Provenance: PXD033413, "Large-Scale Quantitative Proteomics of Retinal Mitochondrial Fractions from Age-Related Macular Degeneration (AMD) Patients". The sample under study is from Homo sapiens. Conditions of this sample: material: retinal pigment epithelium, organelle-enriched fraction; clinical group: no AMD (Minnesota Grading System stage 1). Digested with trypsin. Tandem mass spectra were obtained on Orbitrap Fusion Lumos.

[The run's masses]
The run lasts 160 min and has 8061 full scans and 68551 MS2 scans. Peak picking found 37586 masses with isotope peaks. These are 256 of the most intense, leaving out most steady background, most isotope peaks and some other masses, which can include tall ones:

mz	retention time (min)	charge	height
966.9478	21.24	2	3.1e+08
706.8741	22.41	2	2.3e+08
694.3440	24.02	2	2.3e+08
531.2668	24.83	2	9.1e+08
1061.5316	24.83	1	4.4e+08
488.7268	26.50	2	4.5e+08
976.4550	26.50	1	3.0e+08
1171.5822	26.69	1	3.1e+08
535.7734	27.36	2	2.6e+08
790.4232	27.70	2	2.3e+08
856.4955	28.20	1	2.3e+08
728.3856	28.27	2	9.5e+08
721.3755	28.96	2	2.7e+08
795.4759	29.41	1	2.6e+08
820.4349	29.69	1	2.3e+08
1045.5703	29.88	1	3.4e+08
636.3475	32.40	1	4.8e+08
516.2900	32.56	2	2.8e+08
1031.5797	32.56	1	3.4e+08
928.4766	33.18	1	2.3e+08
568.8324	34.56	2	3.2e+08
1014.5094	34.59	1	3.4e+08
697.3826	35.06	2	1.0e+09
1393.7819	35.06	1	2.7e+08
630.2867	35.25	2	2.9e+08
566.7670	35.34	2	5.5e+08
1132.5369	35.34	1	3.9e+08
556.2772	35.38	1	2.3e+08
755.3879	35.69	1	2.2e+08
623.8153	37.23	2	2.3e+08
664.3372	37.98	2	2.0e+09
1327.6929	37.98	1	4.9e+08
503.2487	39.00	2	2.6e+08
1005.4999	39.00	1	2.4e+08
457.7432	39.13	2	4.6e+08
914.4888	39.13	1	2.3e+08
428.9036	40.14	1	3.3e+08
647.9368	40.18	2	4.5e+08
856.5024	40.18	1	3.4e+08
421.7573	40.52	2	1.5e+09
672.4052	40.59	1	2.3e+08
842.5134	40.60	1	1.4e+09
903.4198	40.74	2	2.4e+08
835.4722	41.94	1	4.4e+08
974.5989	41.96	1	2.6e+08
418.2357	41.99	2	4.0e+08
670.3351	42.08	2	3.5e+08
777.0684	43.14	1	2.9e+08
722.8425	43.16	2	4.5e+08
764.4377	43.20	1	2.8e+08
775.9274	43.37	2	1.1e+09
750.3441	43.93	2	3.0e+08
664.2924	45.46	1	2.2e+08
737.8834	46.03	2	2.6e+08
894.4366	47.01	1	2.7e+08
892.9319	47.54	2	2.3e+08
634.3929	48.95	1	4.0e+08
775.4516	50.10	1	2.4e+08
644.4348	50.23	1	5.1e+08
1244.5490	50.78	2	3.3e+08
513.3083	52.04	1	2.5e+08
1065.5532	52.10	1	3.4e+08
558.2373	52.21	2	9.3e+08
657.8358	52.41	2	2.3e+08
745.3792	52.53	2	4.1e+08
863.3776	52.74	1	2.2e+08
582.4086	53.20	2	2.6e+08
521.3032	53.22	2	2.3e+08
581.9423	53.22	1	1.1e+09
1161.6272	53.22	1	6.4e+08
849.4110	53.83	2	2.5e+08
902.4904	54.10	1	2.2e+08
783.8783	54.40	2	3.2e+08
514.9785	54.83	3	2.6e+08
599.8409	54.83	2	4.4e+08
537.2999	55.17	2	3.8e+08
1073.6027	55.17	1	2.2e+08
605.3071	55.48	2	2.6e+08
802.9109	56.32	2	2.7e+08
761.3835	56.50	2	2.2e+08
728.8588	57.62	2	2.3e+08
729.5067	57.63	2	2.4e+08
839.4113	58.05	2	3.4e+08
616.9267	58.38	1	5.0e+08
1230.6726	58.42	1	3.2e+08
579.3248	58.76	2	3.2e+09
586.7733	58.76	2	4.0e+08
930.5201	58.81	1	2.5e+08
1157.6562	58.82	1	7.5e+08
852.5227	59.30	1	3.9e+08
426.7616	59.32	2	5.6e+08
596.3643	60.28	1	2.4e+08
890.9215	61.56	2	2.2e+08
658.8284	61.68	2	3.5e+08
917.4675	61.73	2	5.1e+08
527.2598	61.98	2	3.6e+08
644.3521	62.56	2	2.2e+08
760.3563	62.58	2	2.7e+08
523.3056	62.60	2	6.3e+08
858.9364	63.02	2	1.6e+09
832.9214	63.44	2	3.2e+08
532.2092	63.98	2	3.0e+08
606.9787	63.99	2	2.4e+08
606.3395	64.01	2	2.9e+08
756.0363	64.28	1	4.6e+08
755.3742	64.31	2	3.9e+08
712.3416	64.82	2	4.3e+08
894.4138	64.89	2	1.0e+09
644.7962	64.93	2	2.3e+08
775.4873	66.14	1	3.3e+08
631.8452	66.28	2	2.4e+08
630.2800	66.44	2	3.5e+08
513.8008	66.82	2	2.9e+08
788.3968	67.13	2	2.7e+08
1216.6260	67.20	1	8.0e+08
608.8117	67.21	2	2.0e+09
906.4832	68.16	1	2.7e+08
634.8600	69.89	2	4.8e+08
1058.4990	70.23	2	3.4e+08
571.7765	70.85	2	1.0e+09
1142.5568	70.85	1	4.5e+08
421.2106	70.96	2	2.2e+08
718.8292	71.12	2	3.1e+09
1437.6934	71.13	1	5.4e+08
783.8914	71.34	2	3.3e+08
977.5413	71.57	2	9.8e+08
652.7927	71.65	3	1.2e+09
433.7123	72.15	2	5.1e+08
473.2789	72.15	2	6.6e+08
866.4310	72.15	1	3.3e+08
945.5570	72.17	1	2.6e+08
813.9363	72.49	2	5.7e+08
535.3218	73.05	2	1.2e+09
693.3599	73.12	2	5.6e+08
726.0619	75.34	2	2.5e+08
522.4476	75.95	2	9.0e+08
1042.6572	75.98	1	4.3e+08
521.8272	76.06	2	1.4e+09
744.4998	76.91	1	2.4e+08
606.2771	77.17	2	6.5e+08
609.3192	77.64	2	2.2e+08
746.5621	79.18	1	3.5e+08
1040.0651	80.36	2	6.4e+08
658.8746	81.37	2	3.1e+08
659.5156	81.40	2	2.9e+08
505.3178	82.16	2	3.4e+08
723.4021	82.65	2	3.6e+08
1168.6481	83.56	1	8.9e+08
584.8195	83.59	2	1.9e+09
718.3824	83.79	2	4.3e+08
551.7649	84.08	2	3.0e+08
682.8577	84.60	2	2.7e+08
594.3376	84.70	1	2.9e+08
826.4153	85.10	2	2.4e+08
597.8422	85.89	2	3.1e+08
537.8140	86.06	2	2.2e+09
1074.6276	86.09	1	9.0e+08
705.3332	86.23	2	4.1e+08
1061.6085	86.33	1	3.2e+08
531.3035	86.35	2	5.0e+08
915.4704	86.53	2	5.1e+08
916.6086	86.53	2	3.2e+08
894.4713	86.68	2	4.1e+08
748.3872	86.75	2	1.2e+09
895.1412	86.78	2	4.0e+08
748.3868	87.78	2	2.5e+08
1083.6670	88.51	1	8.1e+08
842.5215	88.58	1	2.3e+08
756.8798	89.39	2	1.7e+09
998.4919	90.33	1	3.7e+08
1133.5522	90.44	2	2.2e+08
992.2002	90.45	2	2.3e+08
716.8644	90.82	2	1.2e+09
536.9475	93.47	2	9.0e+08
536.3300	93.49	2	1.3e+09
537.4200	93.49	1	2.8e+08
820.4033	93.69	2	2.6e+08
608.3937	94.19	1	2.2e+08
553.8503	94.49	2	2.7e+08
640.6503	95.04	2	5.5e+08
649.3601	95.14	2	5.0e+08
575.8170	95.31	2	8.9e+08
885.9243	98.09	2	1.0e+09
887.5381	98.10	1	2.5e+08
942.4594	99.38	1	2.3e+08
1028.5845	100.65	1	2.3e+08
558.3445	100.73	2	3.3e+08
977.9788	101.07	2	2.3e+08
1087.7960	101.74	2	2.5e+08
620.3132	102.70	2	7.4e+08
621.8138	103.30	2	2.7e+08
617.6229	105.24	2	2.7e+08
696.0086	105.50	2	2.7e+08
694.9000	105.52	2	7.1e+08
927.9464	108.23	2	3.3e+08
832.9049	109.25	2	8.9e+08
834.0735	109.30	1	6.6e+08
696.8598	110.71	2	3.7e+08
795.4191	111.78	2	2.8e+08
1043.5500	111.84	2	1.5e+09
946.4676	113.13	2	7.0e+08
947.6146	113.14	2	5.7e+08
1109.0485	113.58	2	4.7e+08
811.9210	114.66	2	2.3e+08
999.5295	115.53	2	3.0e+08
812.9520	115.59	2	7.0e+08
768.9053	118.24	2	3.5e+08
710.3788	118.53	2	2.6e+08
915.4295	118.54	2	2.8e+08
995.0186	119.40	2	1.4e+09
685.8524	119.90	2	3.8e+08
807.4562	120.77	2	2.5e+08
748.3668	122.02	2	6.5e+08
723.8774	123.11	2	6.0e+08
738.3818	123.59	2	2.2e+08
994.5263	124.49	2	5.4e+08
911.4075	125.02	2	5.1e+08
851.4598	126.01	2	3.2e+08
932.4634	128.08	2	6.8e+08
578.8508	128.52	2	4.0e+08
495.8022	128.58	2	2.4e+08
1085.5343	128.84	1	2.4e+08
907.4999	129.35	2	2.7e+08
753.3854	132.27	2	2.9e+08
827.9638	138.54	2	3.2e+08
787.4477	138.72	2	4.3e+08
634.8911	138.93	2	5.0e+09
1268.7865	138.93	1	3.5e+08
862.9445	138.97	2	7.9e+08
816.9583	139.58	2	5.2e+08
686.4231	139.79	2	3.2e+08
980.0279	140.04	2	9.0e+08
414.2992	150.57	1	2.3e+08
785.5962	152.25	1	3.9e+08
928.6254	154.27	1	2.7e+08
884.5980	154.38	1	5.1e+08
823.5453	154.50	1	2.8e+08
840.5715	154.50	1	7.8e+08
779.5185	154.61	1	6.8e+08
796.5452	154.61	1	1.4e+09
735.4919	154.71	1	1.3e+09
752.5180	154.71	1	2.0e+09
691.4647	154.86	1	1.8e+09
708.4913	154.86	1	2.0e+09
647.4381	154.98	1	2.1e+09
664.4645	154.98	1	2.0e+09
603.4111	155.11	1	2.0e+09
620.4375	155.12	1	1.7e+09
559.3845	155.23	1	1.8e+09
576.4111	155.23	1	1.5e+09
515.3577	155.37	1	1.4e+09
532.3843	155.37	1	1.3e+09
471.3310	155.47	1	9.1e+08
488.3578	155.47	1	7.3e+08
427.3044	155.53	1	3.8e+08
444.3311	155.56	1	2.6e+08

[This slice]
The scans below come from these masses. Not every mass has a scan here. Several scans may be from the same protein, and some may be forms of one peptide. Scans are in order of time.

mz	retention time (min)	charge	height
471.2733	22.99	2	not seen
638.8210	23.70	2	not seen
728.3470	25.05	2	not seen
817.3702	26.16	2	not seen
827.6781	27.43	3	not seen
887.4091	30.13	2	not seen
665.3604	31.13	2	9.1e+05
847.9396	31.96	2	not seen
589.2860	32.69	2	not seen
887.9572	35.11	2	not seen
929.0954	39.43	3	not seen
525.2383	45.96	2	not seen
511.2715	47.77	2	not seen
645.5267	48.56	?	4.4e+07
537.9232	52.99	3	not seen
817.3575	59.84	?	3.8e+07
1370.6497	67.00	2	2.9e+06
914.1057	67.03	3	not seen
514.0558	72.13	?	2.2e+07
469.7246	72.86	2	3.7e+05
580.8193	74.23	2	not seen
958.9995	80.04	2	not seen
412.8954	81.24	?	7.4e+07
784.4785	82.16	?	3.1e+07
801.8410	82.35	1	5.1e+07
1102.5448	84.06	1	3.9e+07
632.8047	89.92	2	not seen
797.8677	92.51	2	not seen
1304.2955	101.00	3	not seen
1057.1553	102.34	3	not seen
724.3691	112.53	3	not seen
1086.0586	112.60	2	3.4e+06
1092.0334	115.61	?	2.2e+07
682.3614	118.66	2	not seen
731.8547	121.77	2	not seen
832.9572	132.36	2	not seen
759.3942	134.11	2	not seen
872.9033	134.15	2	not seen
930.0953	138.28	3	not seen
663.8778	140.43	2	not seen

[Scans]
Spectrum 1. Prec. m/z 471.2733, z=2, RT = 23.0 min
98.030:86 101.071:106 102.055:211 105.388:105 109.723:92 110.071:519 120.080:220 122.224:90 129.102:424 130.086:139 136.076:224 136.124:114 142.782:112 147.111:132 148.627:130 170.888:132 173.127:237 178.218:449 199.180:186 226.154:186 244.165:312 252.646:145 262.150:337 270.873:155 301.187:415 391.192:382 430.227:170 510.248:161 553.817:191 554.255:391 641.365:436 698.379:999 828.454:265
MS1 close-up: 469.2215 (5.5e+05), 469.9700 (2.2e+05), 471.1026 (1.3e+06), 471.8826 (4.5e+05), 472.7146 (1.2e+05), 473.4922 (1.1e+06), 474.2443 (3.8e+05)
Assigned peaks:
* 147.11 = y1
* 244.17 = y2
* 301.19 = y3
* 430.23 = y4
* 828.45 = y7
* 641.37 = b5
* 698.38 = b6
* 129.10 = y1-H2O
* 130.09 = y1-NH3
* 226.15 = y2-H2O
* 199.18 = a2
* 102.06 = Imm-E
Likeliest peptide: ILREEGPK
Confidence in the match: 99%
Source protein: Electrogenic aspartate/glutamate antiporter SLC25A13, mitochondrial (SLC25A13, Q9UJS0)

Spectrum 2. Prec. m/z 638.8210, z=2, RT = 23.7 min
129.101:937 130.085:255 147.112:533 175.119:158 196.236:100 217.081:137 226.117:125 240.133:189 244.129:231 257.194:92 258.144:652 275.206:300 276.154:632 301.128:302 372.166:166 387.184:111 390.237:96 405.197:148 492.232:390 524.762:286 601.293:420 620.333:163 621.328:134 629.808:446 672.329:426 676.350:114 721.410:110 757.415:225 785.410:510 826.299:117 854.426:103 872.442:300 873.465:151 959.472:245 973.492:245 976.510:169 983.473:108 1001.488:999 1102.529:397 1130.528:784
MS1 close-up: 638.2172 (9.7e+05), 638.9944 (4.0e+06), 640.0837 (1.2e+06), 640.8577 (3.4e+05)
Assigned peaks:
* 147.11 = y1
* 276.15 = y2
* 405.20 = y3
* 492.23 = y4
* 676.35 = y6
* 524.76 = y9++
* 601.29 = b5
* 672.33 = b6
* 785.41 = b7
* 872.44 = b8
* 1001.49 = b9
* 1130.53 = b10
* 129.10 = y1-H2O
* 130.09 = y1-NH3
* 258.14 = y2-H2O
* 387.18 = y3-H2O
* 854.43 = b8-H2O
* 983.47 = b9-H2O
* 757.42 = a7
* 973.49 = a9
* 1102.53 = a10
* 629.81 = prec-H2O++
* 217.08 = internal TD
Likeliest peptide: IDRTDAISEEK
Confidence in the match: 99%
Source protein: Small COPII coat GTPase SAR1A (SAR1A, Q9NR31)

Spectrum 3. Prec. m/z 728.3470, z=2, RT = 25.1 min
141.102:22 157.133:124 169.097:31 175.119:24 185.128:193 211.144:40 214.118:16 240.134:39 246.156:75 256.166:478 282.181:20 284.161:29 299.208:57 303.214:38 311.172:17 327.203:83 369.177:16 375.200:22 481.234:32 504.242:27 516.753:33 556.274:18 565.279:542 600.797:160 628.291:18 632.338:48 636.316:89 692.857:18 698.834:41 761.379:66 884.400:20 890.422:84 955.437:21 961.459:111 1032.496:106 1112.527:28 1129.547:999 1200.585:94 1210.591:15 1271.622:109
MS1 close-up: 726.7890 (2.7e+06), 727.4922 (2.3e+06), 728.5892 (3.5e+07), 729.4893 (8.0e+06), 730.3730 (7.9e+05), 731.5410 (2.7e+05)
Assigned peaks:
* 175.12 = y1
* 303.21 = y2
* 628.29 = y10++
Likeliest peptide: ISFC[+57.0215]ADDKTDKR
Confidence in the match: 90%
Source protein: PTB domain-containing engulfment adapter protein 1 (GULP1, Q9UBP9)
Looks chimeric with: ALAAPAAEEKEEAR (2+, m/z 728.37): b2 185.13, y2 246.16, b3 256.17, b4 327.20, y3 375.20, y4 504.24, y5 632.34, y6 761.38, y7 890.42, y8 961.46, y9 1032.50, y10 1129.55, y11 1200.59, b12 1210.59, y12 1271.62

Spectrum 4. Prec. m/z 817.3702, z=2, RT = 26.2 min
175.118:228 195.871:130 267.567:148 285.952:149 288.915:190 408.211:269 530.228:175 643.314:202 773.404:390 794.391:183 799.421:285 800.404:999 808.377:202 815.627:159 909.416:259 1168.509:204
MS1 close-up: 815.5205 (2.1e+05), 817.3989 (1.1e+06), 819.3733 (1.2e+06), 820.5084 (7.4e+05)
Assigned peaks:
* 408.21 = y4
* 794.39 = y8
* 909.42 = y9
* 1168.51 = y11
* 808.38 = prec-H2O++
Likeliest peptide: KSSYMQDSAIDSSSK
Confidence in the match: 90%
Source protein: Tyrosine-protein phosphatase non-receptor type 13 (PTPN13, Q12923)

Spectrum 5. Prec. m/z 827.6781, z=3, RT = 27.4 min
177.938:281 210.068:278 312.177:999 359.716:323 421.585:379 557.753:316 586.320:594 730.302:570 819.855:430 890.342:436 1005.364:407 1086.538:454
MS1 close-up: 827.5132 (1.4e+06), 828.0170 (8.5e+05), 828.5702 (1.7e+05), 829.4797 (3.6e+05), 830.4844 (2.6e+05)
Assigned peaks:
* 312.18 = y2
* 730.30 = y6
* 890.34 = y7
* 1005.36 = y8
Likeliest peptide: DKTLYHPVSGSC[+57.0215]MDC[+57.0215]SESDHR
Confidence in the match: 60%
Source protein: Polypeptide N-acetylgalactosaminyltransferase 10 (GALNT10, Q86SR1), if the peptide is right

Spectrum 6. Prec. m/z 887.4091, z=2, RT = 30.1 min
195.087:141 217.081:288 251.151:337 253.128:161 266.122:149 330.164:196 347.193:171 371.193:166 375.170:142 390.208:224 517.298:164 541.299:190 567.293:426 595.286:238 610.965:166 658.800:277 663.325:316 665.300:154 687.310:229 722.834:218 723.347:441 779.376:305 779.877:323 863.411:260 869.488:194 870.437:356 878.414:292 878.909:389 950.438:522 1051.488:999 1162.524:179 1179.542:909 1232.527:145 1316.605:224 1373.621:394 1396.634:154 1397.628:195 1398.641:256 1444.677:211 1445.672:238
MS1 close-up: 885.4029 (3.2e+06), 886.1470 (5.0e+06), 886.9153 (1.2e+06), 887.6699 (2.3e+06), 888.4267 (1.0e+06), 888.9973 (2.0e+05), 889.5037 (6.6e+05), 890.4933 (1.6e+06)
Assigned peaks:
* 390.21 = y4
* 663.33 = y6
* 863.41 = y8
* 950.44 = y9
* 1051.49 = y10
* 1179.54 = y11
* 1316.61 = y12
* 658.80 = y12++
* 1373.62 = y13
* 687.31 = y13++
* 1444.68 = y14
* 722.83 = y14++
* 779.38 = y15++
* 217.08 = b2
* 330.16 = b3
* 595.29 = b6
* 723.35 = b7
* 1162.52 = y11-NH3
* 567.29 = a6
* 878.41 = prec-H2O++
* 878.91 = prec-NH3++
* 195.09 = internal GH
* 371.19 = internal ELAG
* 779.88 = y15++ M+1
* 1445.67 = y14 M+1
Likeliest peptide: SELAGHQTSAESWGTGR
Confidence in the match: 99%
Source protein: Large ribosomal subunit protein uL4 (RPL4, P36578)

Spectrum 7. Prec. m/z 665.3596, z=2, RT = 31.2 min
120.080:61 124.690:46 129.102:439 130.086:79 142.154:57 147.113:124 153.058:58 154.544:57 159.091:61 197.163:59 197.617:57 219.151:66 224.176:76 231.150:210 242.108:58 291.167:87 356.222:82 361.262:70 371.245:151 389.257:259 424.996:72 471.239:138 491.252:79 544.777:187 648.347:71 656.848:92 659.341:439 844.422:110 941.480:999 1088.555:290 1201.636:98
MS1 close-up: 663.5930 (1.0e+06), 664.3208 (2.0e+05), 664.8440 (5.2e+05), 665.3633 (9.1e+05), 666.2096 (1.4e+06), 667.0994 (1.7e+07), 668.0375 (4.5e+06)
Assigned peaks:
* 147.11 = y1
* 291.17 = y3
* 491.25 = y5
* 659.34 = y7
* 844.42 = y9
* 941.48 = y10
* 471.24 = y10++
* 1088.56 = y11
* 544.78 = y11++
* 1201.64 = y12
* 389.26 = b3
* 129.10 = y1-H2O
* 130.09 = y1-NH3
* 224.18 = b2-H2O
* 371.25 = b3-H2O
* 361.26 = a3
* 656.85 = prec-NH3++
* 120.08 = Imm-F
Likeliest peptide: KLFPGQPAAESGK
Confidence in the match: 99%
Source protein: Tyrosine-protein phosphatase non-receptor type 13 (PTPN13, Q12923)

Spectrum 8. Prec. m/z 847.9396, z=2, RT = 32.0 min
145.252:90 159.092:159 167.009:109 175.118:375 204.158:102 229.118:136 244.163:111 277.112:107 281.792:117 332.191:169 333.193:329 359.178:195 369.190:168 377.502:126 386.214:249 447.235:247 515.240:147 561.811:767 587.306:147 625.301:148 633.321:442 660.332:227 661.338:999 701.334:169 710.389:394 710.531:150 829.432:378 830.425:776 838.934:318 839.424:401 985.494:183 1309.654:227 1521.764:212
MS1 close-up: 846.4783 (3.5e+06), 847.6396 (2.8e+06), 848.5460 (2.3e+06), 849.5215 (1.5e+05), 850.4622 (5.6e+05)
Assigned peaks:
* 175.12 = y1
* 386.21 = y3
* 710.39 = y6
* 561.81 = y9++
* 359.18 = b3
* 701.33 = b6
* 985.49 = b8
* 1309.65 = b11
* 369.19 = y3-NH3
* 660.33 = y11-NH3++
* 838.93 = prec-H2O++
* 839.42 = prec-NH3++
Likeliest peptide: VVC[+57.0215]VDQQRPNIPNR
Confidence in the match: 90%
Source protein: Activin receptor type-1 (ACVR1, Q04771)

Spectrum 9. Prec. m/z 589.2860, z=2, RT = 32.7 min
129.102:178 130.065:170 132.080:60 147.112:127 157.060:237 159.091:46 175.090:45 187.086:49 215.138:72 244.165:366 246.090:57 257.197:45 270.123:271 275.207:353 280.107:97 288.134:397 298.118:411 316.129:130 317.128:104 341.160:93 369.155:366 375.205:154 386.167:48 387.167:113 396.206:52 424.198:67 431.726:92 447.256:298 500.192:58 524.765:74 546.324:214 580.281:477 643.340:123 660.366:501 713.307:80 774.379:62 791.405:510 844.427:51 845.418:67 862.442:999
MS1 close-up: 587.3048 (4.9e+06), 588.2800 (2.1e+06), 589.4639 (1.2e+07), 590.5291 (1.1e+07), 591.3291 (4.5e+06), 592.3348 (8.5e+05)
Assigned peaks:
* 147.11 = y1
* 275.21 = y2
* 447.26 = y4
* 546.32 = y5
* 660.37 = y6
* 791.41 = y7
* 396.21 = y7++
* 862.44 = y8
* 431.73 = y8++
* 524.77 = y9++
* 316.13 = b2
* 387.17 = b3
* 129.10 = y1-H2O
* 257.20 = y2-H2O
* 643.34 = y6-NH3
* 774.38 = y7-NH3
* 844.43 = y8-H2O
* 845.42 = y8-NH3
* 298.12 = b2-H2O
* 369.16 = b3-H2O
* 500.19 = b4-H2O
* 713.31 = b6-H2O
* 288.13 = a2
* 580.28 = prec-H2O++
* 246.09 = internal MN
* 317.13 = internal AMN
* 386.17 = internal NVGD
* 159.09 = Imm-W
Likeliest peptide: EWAMNVGDKK
Confidence in the match: 99%
Source protein: Catechol O-methyltransferase (COMT, P21964)

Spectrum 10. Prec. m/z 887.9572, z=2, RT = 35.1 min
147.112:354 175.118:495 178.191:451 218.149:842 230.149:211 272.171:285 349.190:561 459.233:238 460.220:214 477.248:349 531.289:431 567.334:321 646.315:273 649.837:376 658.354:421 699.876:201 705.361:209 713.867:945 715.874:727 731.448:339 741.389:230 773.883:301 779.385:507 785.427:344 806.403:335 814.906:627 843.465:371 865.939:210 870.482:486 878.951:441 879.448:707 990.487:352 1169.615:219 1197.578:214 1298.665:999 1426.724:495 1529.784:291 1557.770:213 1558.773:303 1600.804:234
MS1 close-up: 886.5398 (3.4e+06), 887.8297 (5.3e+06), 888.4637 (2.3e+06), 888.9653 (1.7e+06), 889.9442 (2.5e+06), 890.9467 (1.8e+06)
Assigned peaks:
* 147.11 = y1
* 218.15 = y2
* 349.19 = y3
* 477.25 = y4
* 806.40 = y7
* 990.49 = y9
* 715.87 = y13++
* 230.15 = b2
* 785.43 = b7
* 1169.62 = b11
* 1298.67 = b12
* 649.84 = b12++
* 1426.72 = b13
* 713.87 = b13++
* 1557.77 = b14
* 779.39 = b14++
* 814.91 = b15++
* 460.22 = y4-NH3
* 705.36 = b13-NH3++
* 878.95 = prec-H2O++
* 879.45 = prec-NH3++
* 1558.77 = b14 M+1
Likeliest peptide: TKDNGIRPSSLEQMAK
Confidence in the match: 99%
Source protein: Trifunctional enzyme subunit beta, mitochondrial (HADHB, P55084)

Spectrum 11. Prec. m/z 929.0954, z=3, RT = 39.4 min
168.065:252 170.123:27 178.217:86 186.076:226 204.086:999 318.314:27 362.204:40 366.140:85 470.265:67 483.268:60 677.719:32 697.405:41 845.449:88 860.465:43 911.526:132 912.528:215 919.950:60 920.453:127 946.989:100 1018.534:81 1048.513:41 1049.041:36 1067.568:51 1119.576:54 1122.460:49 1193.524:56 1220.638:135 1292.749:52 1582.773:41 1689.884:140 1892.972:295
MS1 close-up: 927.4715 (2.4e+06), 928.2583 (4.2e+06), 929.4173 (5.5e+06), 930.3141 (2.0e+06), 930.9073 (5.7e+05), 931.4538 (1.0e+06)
Assigned peaks:
* 483.27 = y4
* 697.41 = y6
* 860.47 = y7
* 1018.53 = y9
* 1119.58 = y10
* 1220.64 = y11
* 470.27 = b4
* 168.07 = HexNAc-2H2O oxonium
* 186.08 = HexNAc-H2O oxonium
* 204.09 = HexNAc oxonium
* 366.14 = HexHexNAc oxonium
* 845.45 = Y0++
* 946.99 = Y1++
* 1048.51 = Y2++
* 1689.88 = Y0
* 1892.97 = Y1
Likeliest peptide: LEN[+1095.3966]ITTGTYTIHAQK
Confidence in the match: 90%
Source protein: BOS complex subunit NOMO2 (NOMO2, Q5JPE7) (or a close relative)

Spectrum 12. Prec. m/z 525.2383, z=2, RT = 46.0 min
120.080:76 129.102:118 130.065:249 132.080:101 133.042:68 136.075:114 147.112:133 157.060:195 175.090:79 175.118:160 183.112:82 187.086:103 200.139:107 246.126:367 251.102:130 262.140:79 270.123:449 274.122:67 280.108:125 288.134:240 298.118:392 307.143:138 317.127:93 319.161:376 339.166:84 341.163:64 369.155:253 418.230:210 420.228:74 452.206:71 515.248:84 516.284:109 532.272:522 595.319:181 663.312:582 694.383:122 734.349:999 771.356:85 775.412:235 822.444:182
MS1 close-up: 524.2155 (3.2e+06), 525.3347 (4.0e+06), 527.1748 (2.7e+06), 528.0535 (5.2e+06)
Against scan 9, the neutral mass is about 128.10 Da lighter. The peaks in common include that scan's y1. Shifted by that mass: that scan's y4 to 319.16 (y3 here), y5 to 418.23 (y4 here), y6 to 532.27 (y5 here), y7 to 663.31 (y6 here), y8 to 734.35 (y7 here).
Assigned peaks:
* 147.11 = y1
* 262.14 = y2
* 319.16 = y3
* 418.23 = y4
* 532.27 = y5
* 663.31 = y6
* 734.35 = y7
* 129.10 = y1-H2O
* 515.25 = y5-NH3
* 452.21 = y8-NH3++
* 298.12 = b2-H2O
* 369.16 = b3-H2O
* 288.13 = a2
* 317.13 = internal AMN
Likeliest peptide: EWAMNVGDK
Confidence in the match: 99%
Source protein: Catechol O-methyltransferase (COMT, P21964)

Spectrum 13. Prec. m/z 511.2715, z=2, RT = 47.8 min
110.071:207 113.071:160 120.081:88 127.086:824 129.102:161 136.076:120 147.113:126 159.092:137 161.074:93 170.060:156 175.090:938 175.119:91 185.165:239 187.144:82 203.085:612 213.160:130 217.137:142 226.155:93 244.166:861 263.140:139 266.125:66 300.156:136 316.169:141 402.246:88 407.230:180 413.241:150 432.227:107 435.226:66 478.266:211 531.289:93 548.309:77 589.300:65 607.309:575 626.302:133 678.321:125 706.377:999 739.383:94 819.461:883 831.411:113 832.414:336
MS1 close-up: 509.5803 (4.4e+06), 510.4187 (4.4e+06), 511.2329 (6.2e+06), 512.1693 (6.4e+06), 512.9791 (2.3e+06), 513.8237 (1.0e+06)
Assigned peaks:
* 147.11 = y1
* 244.17 = y2
* 407.23 = y3
* 478.27 = y4
* 607.31 = y5
* 706.38 = y6
* 819.46 = y7
* 203.09 = b2
* 316.17 = b3
* 129.10 = y1-H2O
* 226.16 = y2-H2O
* 589.30 = y5-H2O
* 175.09 = a2
* 185.17 = internal IV-CO
* 213.16 = internal IV
* 300.16 = internal VEA
* 413.24 = internal IVEA
* 136.08 = Imm-Y
Likeliest peptide: AMIVEAYPK
Confidence in the match: 99%
Source protein: Trifunctional enzyme subunit beta, mitochondrial (HADHB, P55084)

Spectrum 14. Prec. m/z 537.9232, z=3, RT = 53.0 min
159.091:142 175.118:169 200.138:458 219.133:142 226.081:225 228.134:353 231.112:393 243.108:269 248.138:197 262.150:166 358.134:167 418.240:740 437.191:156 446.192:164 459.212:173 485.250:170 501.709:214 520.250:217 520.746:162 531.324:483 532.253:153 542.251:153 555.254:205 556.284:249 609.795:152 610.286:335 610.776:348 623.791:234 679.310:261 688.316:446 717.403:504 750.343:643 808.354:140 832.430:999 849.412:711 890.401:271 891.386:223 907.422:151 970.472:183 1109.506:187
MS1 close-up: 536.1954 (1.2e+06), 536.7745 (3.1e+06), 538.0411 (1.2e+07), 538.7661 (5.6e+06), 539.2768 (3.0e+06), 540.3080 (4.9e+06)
Assigned peaks:
* 219.13 = y2
* 542.25 = y5
* 679.31 = y6
* 808.35 = y7
* 907.42 = y8
* 1109.51 = y10
* 555.25 = y10++
* 485.25 = b4-H2O
* 556.28 = b5-H2O
* 688.32 = b6-NH3
* 623.79 = b11-H2O++
* 248.14 = a2
Likeliest peptide: QFVQAMVEHGHELS
Confidence in the match: 90%
Source protein: Phospholipase ABHD3 (ABHD3, Q8WU67)

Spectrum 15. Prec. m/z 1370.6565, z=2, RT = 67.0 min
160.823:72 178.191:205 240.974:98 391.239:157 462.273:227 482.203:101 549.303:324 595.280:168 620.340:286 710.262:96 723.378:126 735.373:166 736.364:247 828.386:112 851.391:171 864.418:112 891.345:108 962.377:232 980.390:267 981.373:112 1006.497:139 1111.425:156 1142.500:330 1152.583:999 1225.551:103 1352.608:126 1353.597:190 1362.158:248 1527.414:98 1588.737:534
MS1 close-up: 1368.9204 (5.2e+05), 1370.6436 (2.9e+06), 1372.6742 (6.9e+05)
Assigned peaks:
* 736.36 = y7
* 851.39 = y8
* 1588.74 = y14
* 1152.58 = b11
* 1362.16 = prec-NH3++
Likeliest peptide: RIPVSQPGMADPHQLFDDTSSAQSR
Confidence in the match: 60%
Source protein: Protein YIF1B (YIF1B, Q5BJH7), if the peptide is right

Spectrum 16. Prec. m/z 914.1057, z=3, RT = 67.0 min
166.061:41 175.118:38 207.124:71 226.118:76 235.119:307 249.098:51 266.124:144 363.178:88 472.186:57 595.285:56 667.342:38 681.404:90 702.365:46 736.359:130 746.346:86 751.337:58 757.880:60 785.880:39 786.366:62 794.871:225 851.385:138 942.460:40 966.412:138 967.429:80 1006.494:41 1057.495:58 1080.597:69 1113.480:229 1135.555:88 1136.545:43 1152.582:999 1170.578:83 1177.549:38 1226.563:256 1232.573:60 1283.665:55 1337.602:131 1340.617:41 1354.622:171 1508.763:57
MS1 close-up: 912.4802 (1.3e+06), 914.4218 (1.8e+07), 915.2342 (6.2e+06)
Assigned peaks:
* 175.12 = y1
* 736.36 = y7
* 851.39 = y8
* 966.41 = y9
* 1113.48 = y10
* 1226.56 = y11
* 1354.62 = y12
* 746.35 = y13++
* 794.87 = y14++
* 681.40 = b6
* 1152.58 = b11
* 757.88 = b14++
* 1337.60 = y12-NH3
* 1135.56 = b11-NH3
* 207.12 = internal PH-CO
* 226.12 = internal QP
* 235.12 = internal PH
* 266.12 = internal HQ
* 363.18 = internal PHQ
* 472.19 = internal PGMAD
Likeliest peptide: RIPVSQPGMADPHQLFDDTSSAQSR
Confidence in the match: 90%
Source protein: Protein YIF1B (YIF1B, Q5BJH7)

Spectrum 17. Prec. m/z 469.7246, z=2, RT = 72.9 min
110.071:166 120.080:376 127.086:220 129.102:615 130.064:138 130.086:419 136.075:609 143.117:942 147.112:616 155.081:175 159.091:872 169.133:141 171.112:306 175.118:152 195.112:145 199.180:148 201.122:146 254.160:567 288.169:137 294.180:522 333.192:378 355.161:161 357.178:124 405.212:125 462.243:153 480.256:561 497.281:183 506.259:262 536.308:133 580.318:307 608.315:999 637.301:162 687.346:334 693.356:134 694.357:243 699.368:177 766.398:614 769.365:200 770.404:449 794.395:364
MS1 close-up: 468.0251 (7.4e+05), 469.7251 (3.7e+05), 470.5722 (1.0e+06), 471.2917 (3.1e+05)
Assigned peaks:
* 147.11 = y1
* 294.18 = y2
* 506.26 = y4
* 637.30 = y5
* 155.08 = b2
* 129.10 = y1-H2O
* 130.09 = y1-NH3
* 127.09 = a2
* 120.08 = Imm-F
Likeliest peptide: GPFMPDFK
Confidence in the match: 99%
Source protein: UDP-glucuronosyltransferase 3A2 (UGT3A2, Q3SY77)

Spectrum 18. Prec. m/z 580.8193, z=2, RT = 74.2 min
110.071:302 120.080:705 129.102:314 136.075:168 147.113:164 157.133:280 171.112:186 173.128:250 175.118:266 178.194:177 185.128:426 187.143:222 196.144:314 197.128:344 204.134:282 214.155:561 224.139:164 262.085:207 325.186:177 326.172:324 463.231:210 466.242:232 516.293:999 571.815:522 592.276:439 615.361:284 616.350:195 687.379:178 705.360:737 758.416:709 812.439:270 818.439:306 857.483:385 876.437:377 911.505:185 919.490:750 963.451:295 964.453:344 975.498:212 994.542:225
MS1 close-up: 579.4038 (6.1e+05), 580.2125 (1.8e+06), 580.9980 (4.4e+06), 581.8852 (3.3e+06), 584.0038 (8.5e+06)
Assigned peaks:
* 147.11 = y1
* 204.13 = y2
* 463.23 = y4
* 592.28 = y5
* 705.36 = y6
* 818.44 = y7
* 919.49 = y8
* 129.10 = y1-H2O
* 224.14 = b2-H2O
* 325.19 = b3-H2O
* 326.17 = b3-NH3
* 214.16 = a2
* 571.82 = prec-H2O++
Likeliest peptide: QITLLEC[+57.0215]VGK
Confidence in the match: 99%
Source protein: Activin receptor type-1 (ACVR1, Q04771)
Looks chimeric with: FGTVLTEHVAAAELGAR (3+, m/z 581.31): y1 175.12, y7 687.38, y8 758.42, y9 857.48, y10 994.54

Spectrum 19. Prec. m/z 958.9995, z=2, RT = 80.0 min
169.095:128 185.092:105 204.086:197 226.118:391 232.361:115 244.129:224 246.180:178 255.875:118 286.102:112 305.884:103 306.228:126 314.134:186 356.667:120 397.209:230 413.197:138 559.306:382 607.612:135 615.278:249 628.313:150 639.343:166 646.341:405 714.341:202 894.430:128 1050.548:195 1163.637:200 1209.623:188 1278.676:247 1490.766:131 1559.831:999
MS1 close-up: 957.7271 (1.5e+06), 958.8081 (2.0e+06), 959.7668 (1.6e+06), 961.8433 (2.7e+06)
Assigned peaks:
* 246.18 = y2
* 559.31 = y5
* 646.34 = y6
* 1050.55 = y9
* 1163.64 = y10
* 1278.68 = y11
* 1559.83 = y14
* 639.34 = b7
* 169.10 = internal PA
* 185.09 = internal SP
* 244.13 = internal DK
* 314.13 = internal PSE
* 397.21 = internal PALD
Likeliest peptide: GGDKPALDLYQLSPSEVK
Confidence in the match: 90%
Source protein: Phosphorylase b kinase regulatory subunit beta (PHKB, Q93100)

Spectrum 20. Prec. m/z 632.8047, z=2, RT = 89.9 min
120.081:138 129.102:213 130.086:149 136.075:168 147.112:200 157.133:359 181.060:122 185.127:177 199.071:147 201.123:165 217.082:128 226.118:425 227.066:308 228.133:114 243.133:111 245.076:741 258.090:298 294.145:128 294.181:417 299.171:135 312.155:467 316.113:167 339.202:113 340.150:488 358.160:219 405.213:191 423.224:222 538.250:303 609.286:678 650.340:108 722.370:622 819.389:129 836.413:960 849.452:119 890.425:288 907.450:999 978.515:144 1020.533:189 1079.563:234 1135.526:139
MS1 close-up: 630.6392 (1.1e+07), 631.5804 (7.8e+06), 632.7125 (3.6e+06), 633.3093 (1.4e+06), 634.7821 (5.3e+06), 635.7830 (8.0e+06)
Assigned peaks:
* 147.11 = y1
* 294.18 = y2
* 423.22 = y3
* 538.25 = y4
* 609.29 = y5
* 722.37 = y6
* 836.41 = y7
* 907.45 = y8
* 1020.53 = y9
* 245.08 = b2
* 358.16 = b3
* 129.10 = y1-H2O
* 130.09 = y1-NH3
* 405.21 = y3-H2O
* 819.39 = y7-NH3
* 890.43 = y8-NH3
* 227.07 = b2-H2O
* 340.15 = b3-H2O
* 217.08 = a2
* 157.13 = internal IA-CO
* 185.13 = internal IA
* 228.13 = internal NL
* 299.17 = internal IAN
* 316.11 = internal ADE
* 120.08 = Imm-F
Likeliest peptide: EDIANLADEFK
Confidence in the match: 99%
Source protein: Aconitate hydratase, mitochondrial (ACO2, Q99798)

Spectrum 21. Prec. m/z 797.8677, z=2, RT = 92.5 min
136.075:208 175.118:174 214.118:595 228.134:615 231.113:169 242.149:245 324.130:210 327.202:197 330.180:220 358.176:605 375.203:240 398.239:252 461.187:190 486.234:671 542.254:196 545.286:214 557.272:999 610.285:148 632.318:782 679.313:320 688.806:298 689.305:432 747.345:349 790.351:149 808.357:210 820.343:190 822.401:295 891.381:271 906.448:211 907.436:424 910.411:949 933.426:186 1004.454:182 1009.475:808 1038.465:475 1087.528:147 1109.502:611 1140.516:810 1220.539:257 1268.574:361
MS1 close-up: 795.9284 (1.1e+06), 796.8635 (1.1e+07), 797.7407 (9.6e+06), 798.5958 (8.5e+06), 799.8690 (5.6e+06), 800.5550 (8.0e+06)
Compared with scan 14, this peptide measures about 17.03 Da lighter. Recurring here: scan 14's y5, y6, y7 and y10.
Assigned peaks:
* 542.25 = y5
* 679.31 = y6
* 808.36 = y7
* 1038.47 = y9
* 1109.50 = y10
* 358.18 = b3
* 486.23 = b4
* 557.27 = b5
* 688.81 = b12++
* 790.35 = y7-H2O
* 1220.54 = y11-NH3
* 610.29 = y11-H2O++
* 231.11 = a2
* 330.18 = a3
* 324.13 = internal EHG
* 375.20 = internal FVQ
* 461.19 = internal EHGH
* 689.31 = b12++ M+1
Likeliest peptide: [-17.0265]-QFVQAMVEHGHELS
Confidence in the match: 99%
Source protein: Phospholipase ABHD3 (ABHD3, Q8WU67)

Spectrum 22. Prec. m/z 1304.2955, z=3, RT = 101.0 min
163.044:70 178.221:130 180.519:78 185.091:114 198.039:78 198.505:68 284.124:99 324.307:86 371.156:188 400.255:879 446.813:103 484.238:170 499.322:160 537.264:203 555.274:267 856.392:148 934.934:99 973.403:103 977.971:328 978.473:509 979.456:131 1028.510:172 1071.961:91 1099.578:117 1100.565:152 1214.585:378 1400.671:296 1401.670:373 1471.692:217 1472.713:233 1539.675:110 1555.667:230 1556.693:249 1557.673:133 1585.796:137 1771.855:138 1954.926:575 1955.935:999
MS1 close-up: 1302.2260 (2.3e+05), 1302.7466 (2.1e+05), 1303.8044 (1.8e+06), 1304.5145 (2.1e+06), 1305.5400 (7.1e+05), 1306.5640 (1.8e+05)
Assigned peaks: none
Likeliest peptide: unassigned

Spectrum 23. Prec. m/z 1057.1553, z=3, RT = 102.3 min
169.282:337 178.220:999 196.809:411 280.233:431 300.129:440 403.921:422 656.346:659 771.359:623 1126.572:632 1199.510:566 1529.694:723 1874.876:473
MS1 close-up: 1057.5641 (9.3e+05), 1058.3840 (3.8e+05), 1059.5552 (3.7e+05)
Assigned peaks:
* 656.35 = y6
* 771.36 = y7
* 1126.57 = y10
* 300.13 = b3
Likeliest peptide: NGQC[+57.0215]C[+57.0215]IADLGLAVMHSQSTNQLDVGNNPR
Confidence in the match: 60%
Source protein: Activin receptor type-1 (ACVR1, Q04771), if the peptide is right

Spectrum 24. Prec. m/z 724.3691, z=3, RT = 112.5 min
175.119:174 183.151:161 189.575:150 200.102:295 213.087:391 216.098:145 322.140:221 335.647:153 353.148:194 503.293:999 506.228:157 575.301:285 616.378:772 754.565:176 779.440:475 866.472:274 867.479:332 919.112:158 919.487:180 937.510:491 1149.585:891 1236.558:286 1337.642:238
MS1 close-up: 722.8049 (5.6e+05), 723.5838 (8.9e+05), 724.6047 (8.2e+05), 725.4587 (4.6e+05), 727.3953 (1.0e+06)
Assigned peaks:
* 175.12 = y1
* 503.29 = y5
* 616.38 = y6
* 779.44 = y7
* 866.47 = y8
* 937.51 = y9
* 1149.59 = y11
* 575.30 = y11++
* 200.10 = b2
* 213.09 = internal PD
* 216.10 = internal QS
* 322.14 = internal SYA
Likeliest peptide: AQSLSYALTSPDASYLGSIAR
Confidence in the match: 90%
Source protein: Choline/ethanolamine transporter FLVCR2 (FLVCR2, Q9UPI3)

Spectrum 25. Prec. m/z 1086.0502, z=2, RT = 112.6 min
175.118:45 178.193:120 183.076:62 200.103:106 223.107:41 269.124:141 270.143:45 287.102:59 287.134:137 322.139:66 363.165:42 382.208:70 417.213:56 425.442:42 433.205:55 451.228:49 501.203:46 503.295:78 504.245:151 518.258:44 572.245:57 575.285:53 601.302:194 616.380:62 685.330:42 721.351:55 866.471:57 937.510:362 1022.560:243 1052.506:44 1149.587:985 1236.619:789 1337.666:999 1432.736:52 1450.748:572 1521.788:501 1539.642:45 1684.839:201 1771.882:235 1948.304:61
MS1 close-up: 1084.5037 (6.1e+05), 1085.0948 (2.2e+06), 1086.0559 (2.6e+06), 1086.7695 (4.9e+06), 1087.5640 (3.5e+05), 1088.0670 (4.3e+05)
The same neutral mass as scan 24, at another charge and at about the same time. Shared peaks include that scan's b2, y1, y5, y6, y8, y9 and y11.
Assigned peaks:
* 175.12 = y1
* 503.30 = y5
* 616.38 = y6
* 866.47 = y8
* 937.51 = y9
* 1149.59 = y11
* 1236.62 = y12
* 1337.67 = y13
* 1450.75 = y14
* 1521.79 = y15
* 1684.84 = y16
* 1771.88 = y17
* 200.10 = b2
* 287.13 = b3
* 721.35 = b7
* 518.26 = y10-NH3++
* 1432.74 = y14-H2O
* 183.08 = b2-NH3
* 269.12 = b3-H2O
* 382.21 = b4-H2O
* 322.14 = internal SYA
Likeliest peptide: AQSLSYALTSPDASYLGSIAR
Confidence in the match: 99%
Source protein: Choline/ethanolamine transporter FLVCR2 (FLVCR2, Q9UPI3)

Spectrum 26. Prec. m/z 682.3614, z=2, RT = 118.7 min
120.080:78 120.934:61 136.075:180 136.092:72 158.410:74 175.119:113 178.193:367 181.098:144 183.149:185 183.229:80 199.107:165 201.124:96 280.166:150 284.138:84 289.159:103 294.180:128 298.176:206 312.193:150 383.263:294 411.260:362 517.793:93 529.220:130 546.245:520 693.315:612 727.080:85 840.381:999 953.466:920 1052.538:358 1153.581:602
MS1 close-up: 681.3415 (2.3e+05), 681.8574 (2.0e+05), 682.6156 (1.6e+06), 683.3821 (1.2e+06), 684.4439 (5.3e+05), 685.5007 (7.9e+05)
Assigned peaks:
* 175.12 = y1
* 289.16 = y2
* 546.25 = y4
* 693.32 = y5
* 840.38 = y6
* 953.47 = y7
* 1052.54 = y8
* 1153.58 = y9
* 312.19 = b3
* 411.26 = b4
* 529.22 = y4-NH3
* 294.18 = b3-H2O
* 183.15 = a2
* 383.26 = a4
* 181.10 = internal PT-H2O
* 199.11 = internal PT
* 201.12 = internal TV
* 280.17 = internal PTV-H2O
* 298.18 = internal PTV
* 120.08 = Imm-F
Likeliest peptide: LPTVLFFPC[+57.0215]NR
Confidence in the match: 99%
Source protein: Thioredoxin domain-containing protein 11 (TXNDC11, Q6PKC3)

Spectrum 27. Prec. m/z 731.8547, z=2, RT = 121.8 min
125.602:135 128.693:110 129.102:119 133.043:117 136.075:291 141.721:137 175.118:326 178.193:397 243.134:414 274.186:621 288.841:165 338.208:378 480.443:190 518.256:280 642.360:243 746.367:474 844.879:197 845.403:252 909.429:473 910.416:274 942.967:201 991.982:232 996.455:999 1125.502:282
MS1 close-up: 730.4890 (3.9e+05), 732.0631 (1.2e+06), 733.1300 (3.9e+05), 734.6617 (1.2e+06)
Assigned peaks:
* 175.12 = y1
* 274.19 = y2
* 518.26 = y4
* 746.37 = y6
* 909.43 = y7
* 996.46 = y8
* 1125.50 = y9
* 338.21 = b3
* 243.13 = internal LE
* 136.08 = Imm-Y
Likeliest peptide: [-17.0265]-QLLESYDIEDVR
Confidence in the match: 99%
Source protein: Unconventional myosin-Vc (MYO5C, Q9NQX4)

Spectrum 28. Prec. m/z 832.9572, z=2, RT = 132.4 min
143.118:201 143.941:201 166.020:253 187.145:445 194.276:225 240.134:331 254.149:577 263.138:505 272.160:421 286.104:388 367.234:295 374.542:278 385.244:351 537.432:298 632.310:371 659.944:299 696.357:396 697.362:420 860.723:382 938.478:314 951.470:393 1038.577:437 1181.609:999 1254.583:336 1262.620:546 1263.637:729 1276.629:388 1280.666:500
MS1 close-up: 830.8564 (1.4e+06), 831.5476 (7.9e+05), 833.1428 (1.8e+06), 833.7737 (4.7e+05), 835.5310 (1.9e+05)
Assigned peaks:
* 696.36 = y6
* 938.48 = y8
* 1181.61 = y11
* 1280.67 = y12
* 272.16 = b3
* 385.24 = b4
* 1263.64 = y12-NH3
* 254.15 = b3-H2O
* 367.23 = b4-H2O
* 143.12 = a2
Likeliest peptide: GLTIVGSVLEGTYLDK
Confidence in the match: 90%
Source protein: Solute carrier family 12 member 7 (SLC12A7, Q9Y666)

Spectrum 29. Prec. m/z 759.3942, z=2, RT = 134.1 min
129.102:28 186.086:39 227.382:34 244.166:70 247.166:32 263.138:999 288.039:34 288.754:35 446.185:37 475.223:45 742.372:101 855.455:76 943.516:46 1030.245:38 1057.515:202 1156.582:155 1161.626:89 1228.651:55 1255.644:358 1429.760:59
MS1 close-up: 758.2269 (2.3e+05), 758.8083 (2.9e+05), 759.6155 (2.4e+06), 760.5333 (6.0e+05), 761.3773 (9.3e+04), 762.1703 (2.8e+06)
Assigned peaks:
* 263.14 = y2
* 742.37 = b7
* 855.46 = b8
* 1057.52 = b10
* 1156.58 = b11
* 1255.64 = b12
Likeliest peptide: KAQDEGLLSDVVPF
Confidence in the match: 90%
Source protein: Trifunctional enzyme subunit beta, mitochondrial (HADHB, P55084)

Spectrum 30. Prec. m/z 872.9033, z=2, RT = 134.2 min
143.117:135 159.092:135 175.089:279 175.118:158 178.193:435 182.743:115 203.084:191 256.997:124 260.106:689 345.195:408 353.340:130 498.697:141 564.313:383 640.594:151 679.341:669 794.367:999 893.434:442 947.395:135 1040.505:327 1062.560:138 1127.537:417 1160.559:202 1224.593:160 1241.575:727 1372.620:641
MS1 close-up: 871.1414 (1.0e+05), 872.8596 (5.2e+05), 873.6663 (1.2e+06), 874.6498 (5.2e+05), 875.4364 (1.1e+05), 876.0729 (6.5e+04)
Assigned peaks: none
Likeliest peptide: no peptide assigned

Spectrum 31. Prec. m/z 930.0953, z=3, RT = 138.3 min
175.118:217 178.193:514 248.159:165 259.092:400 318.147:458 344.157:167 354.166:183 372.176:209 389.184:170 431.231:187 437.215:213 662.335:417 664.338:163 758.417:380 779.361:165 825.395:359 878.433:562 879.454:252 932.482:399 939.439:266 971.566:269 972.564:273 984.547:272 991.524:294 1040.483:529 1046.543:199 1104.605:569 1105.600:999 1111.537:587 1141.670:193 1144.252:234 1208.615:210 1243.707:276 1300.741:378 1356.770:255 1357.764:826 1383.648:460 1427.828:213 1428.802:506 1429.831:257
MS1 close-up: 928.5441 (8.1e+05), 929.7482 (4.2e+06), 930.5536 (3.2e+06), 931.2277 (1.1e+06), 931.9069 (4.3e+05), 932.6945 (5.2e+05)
Assigned peaks:
* 248.16 = y2
* 662.34 = y6
* 825.40 = y7
* 939.44 = y8
* 1040.48 = y9
* 1111.54 = y10
* 1383.65 = y13
* 259.09 = b2
* 372.18 = b3
* 354.17 = b3-H2O
* 344.16 = internal GSQA
Likeliest peptide: EEILENWNMFVGSQATNYGEDLTK
Confidence in the match: 90%
Source protein: Reticulocalbin-1 (RCN1, Q15293)
Looks chimeric with: LGM[+15.9949]IAGGTGITPMLQLIR (2+, m/z 929.52): y1 175.12, b3 318.15, b4 431.23, y8 971.57, y10 1141.67, y13 1356.77

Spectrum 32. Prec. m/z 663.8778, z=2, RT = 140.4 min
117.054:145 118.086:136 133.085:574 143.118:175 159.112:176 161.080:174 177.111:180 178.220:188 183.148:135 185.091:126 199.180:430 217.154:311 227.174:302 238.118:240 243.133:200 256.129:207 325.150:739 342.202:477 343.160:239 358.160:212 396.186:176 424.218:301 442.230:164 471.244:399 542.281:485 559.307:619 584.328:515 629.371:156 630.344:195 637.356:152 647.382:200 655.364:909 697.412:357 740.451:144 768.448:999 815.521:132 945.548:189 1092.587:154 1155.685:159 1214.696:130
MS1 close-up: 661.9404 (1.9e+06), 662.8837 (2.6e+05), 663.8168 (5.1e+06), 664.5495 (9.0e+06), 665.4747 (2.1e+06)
Assigned peaks:
* 559.31 = y5
* 227.17 = b2
* 542.28 = b5
* 655.36 = b6
* 768.45 = b7
* 637.36 = b6-H2O
* 199.18 = a2
* 740.45 = a7
* 358.16 = internal DEL
* 471.24 = internal DELI
Likeliest peptide: LLADELISPKDI
Confidence in the match: 40%
Source protein: Phosphorylase b kinase regulatory subunit beta (PHKB, Q93100), if the peptide is right

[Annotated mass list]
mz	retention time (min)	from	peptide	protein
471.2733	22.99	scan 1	ILREEGPK	SLC25A13
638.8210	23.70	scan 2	IDRTDAISEEK	SAR1A
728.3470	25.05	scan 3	ISFC[+57.0215]ADDKTDKR	GULP1
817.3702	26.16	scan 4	KSSYMQDSAIDSSSK	PTPN13
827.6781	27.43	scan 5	DKTLYHPVSGSC[+57.0215]MDC[+57.0215]SESDHR (uncertain)	GALNT10, if the peptide is right
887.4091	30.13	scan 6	SELAGHQTSAESWGTGR	RPL4
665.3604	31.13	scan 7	KLFPGQPAAESGK	PTPN13
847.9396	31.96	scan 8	VVC[+57.0215]VDQQRPNIPNR	ACVR1
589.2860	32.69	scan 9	EWAMNVGDKK	COMT
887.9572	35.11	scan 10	TKDNGIRPSSLEQMAK	HADHB
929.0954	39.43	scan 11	LEN[+1095.3966]ITTGTYTIHAQK	NOMO2 (or a close relative)
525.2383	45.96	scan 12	EWAMNVGDK	COMT
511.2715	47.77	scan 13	AMIVEAYPK	HADHB
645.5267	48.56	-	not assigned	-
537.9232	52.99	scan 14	QFVQAMVEHGHELS	ABHD3
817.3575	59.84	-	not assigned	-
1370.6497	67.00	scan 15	RIPVSQPGMADPHQLFDDTSSAQSR (uncertain)	YIF1B, if the peptide is right
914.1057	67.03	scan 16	RIPVSQPGMADPHQLFDDTSSAQSR	YIF1B
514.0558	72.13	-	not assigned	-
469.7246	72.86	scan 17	GPFMPDFK	UGT3A2
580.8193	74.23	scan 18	QITLLEC[+57.0215]VGK	ACVR1
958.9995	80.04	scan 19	GGDKPALDLYQLSPSEVK	PHKB
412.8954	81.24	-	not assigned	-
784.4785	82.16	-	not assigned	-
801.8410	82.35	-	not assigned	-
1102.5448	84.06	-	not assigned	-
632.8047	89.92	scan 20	EDIANLADEFK	ACO2
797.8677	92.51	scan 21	[-17.0265]-QFVQAMVEHGHELS	ABHD3
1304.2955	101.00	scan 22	not assigned	-
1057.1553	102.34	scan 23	NGQC[+57.0215]C[+57.0215]IADLGLAVMHSQSTNQLDVGNNPR (uncertain)	ACVR1, if the peptide is right
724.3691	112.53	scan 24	AQSLSYALTSPDASYLGSIAR	FLVCR2
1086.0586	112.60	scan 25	AQSLSYALTSPDASYLGSIAR	FLVCR2
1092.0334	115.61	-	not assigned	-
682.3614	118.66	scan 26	LPTVLFFPC[+57.0215]NR	TXNDC11
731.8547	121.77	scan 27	[-17.0265]-QLLESYDIEDVR	MYO5C
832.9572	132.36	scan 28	GLTIVGSVLEGTYLDK	SLC12A7
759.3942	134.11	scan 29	KAQDEGLLSDVVPF	HADHB
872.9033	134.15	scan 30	not assigned	-
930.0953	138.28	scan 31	EEILENWNMFVGSQATNYGEDLTK	RCN1
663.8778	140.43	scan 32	LLADELISPKDI (only a guess)	PHKB, if the peptide is right

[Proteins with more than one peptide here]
- Scans 4 and 7: 2 peptides of Tyrosine-protein phosphatase non-receptor type 13 (PTPN13, Q12923). These scans cover residues 1202-1216 and 1535-1547 of its 2485 residues.
- Scans 8 and 18: 2 peptides of Activin receptor type-1 (ACVR1, Q04771). These scans cover residues 207-216 and 447-460 of its 509 residues. Scan 23 may belong here too.
- Scans 9 and 12: 2 peptides of Catechol O-methyltransferase (COMT, P21964). These scans cover residues 87-96 of its 271 residues.
- Scans 10, 13 and 29: 3 peptides of Trifunctional enzyme subunit beta, mitochondrial (HADHB, P55084). These scans cover residues 254-267, 276-291 and 466-474 of its 474 residues.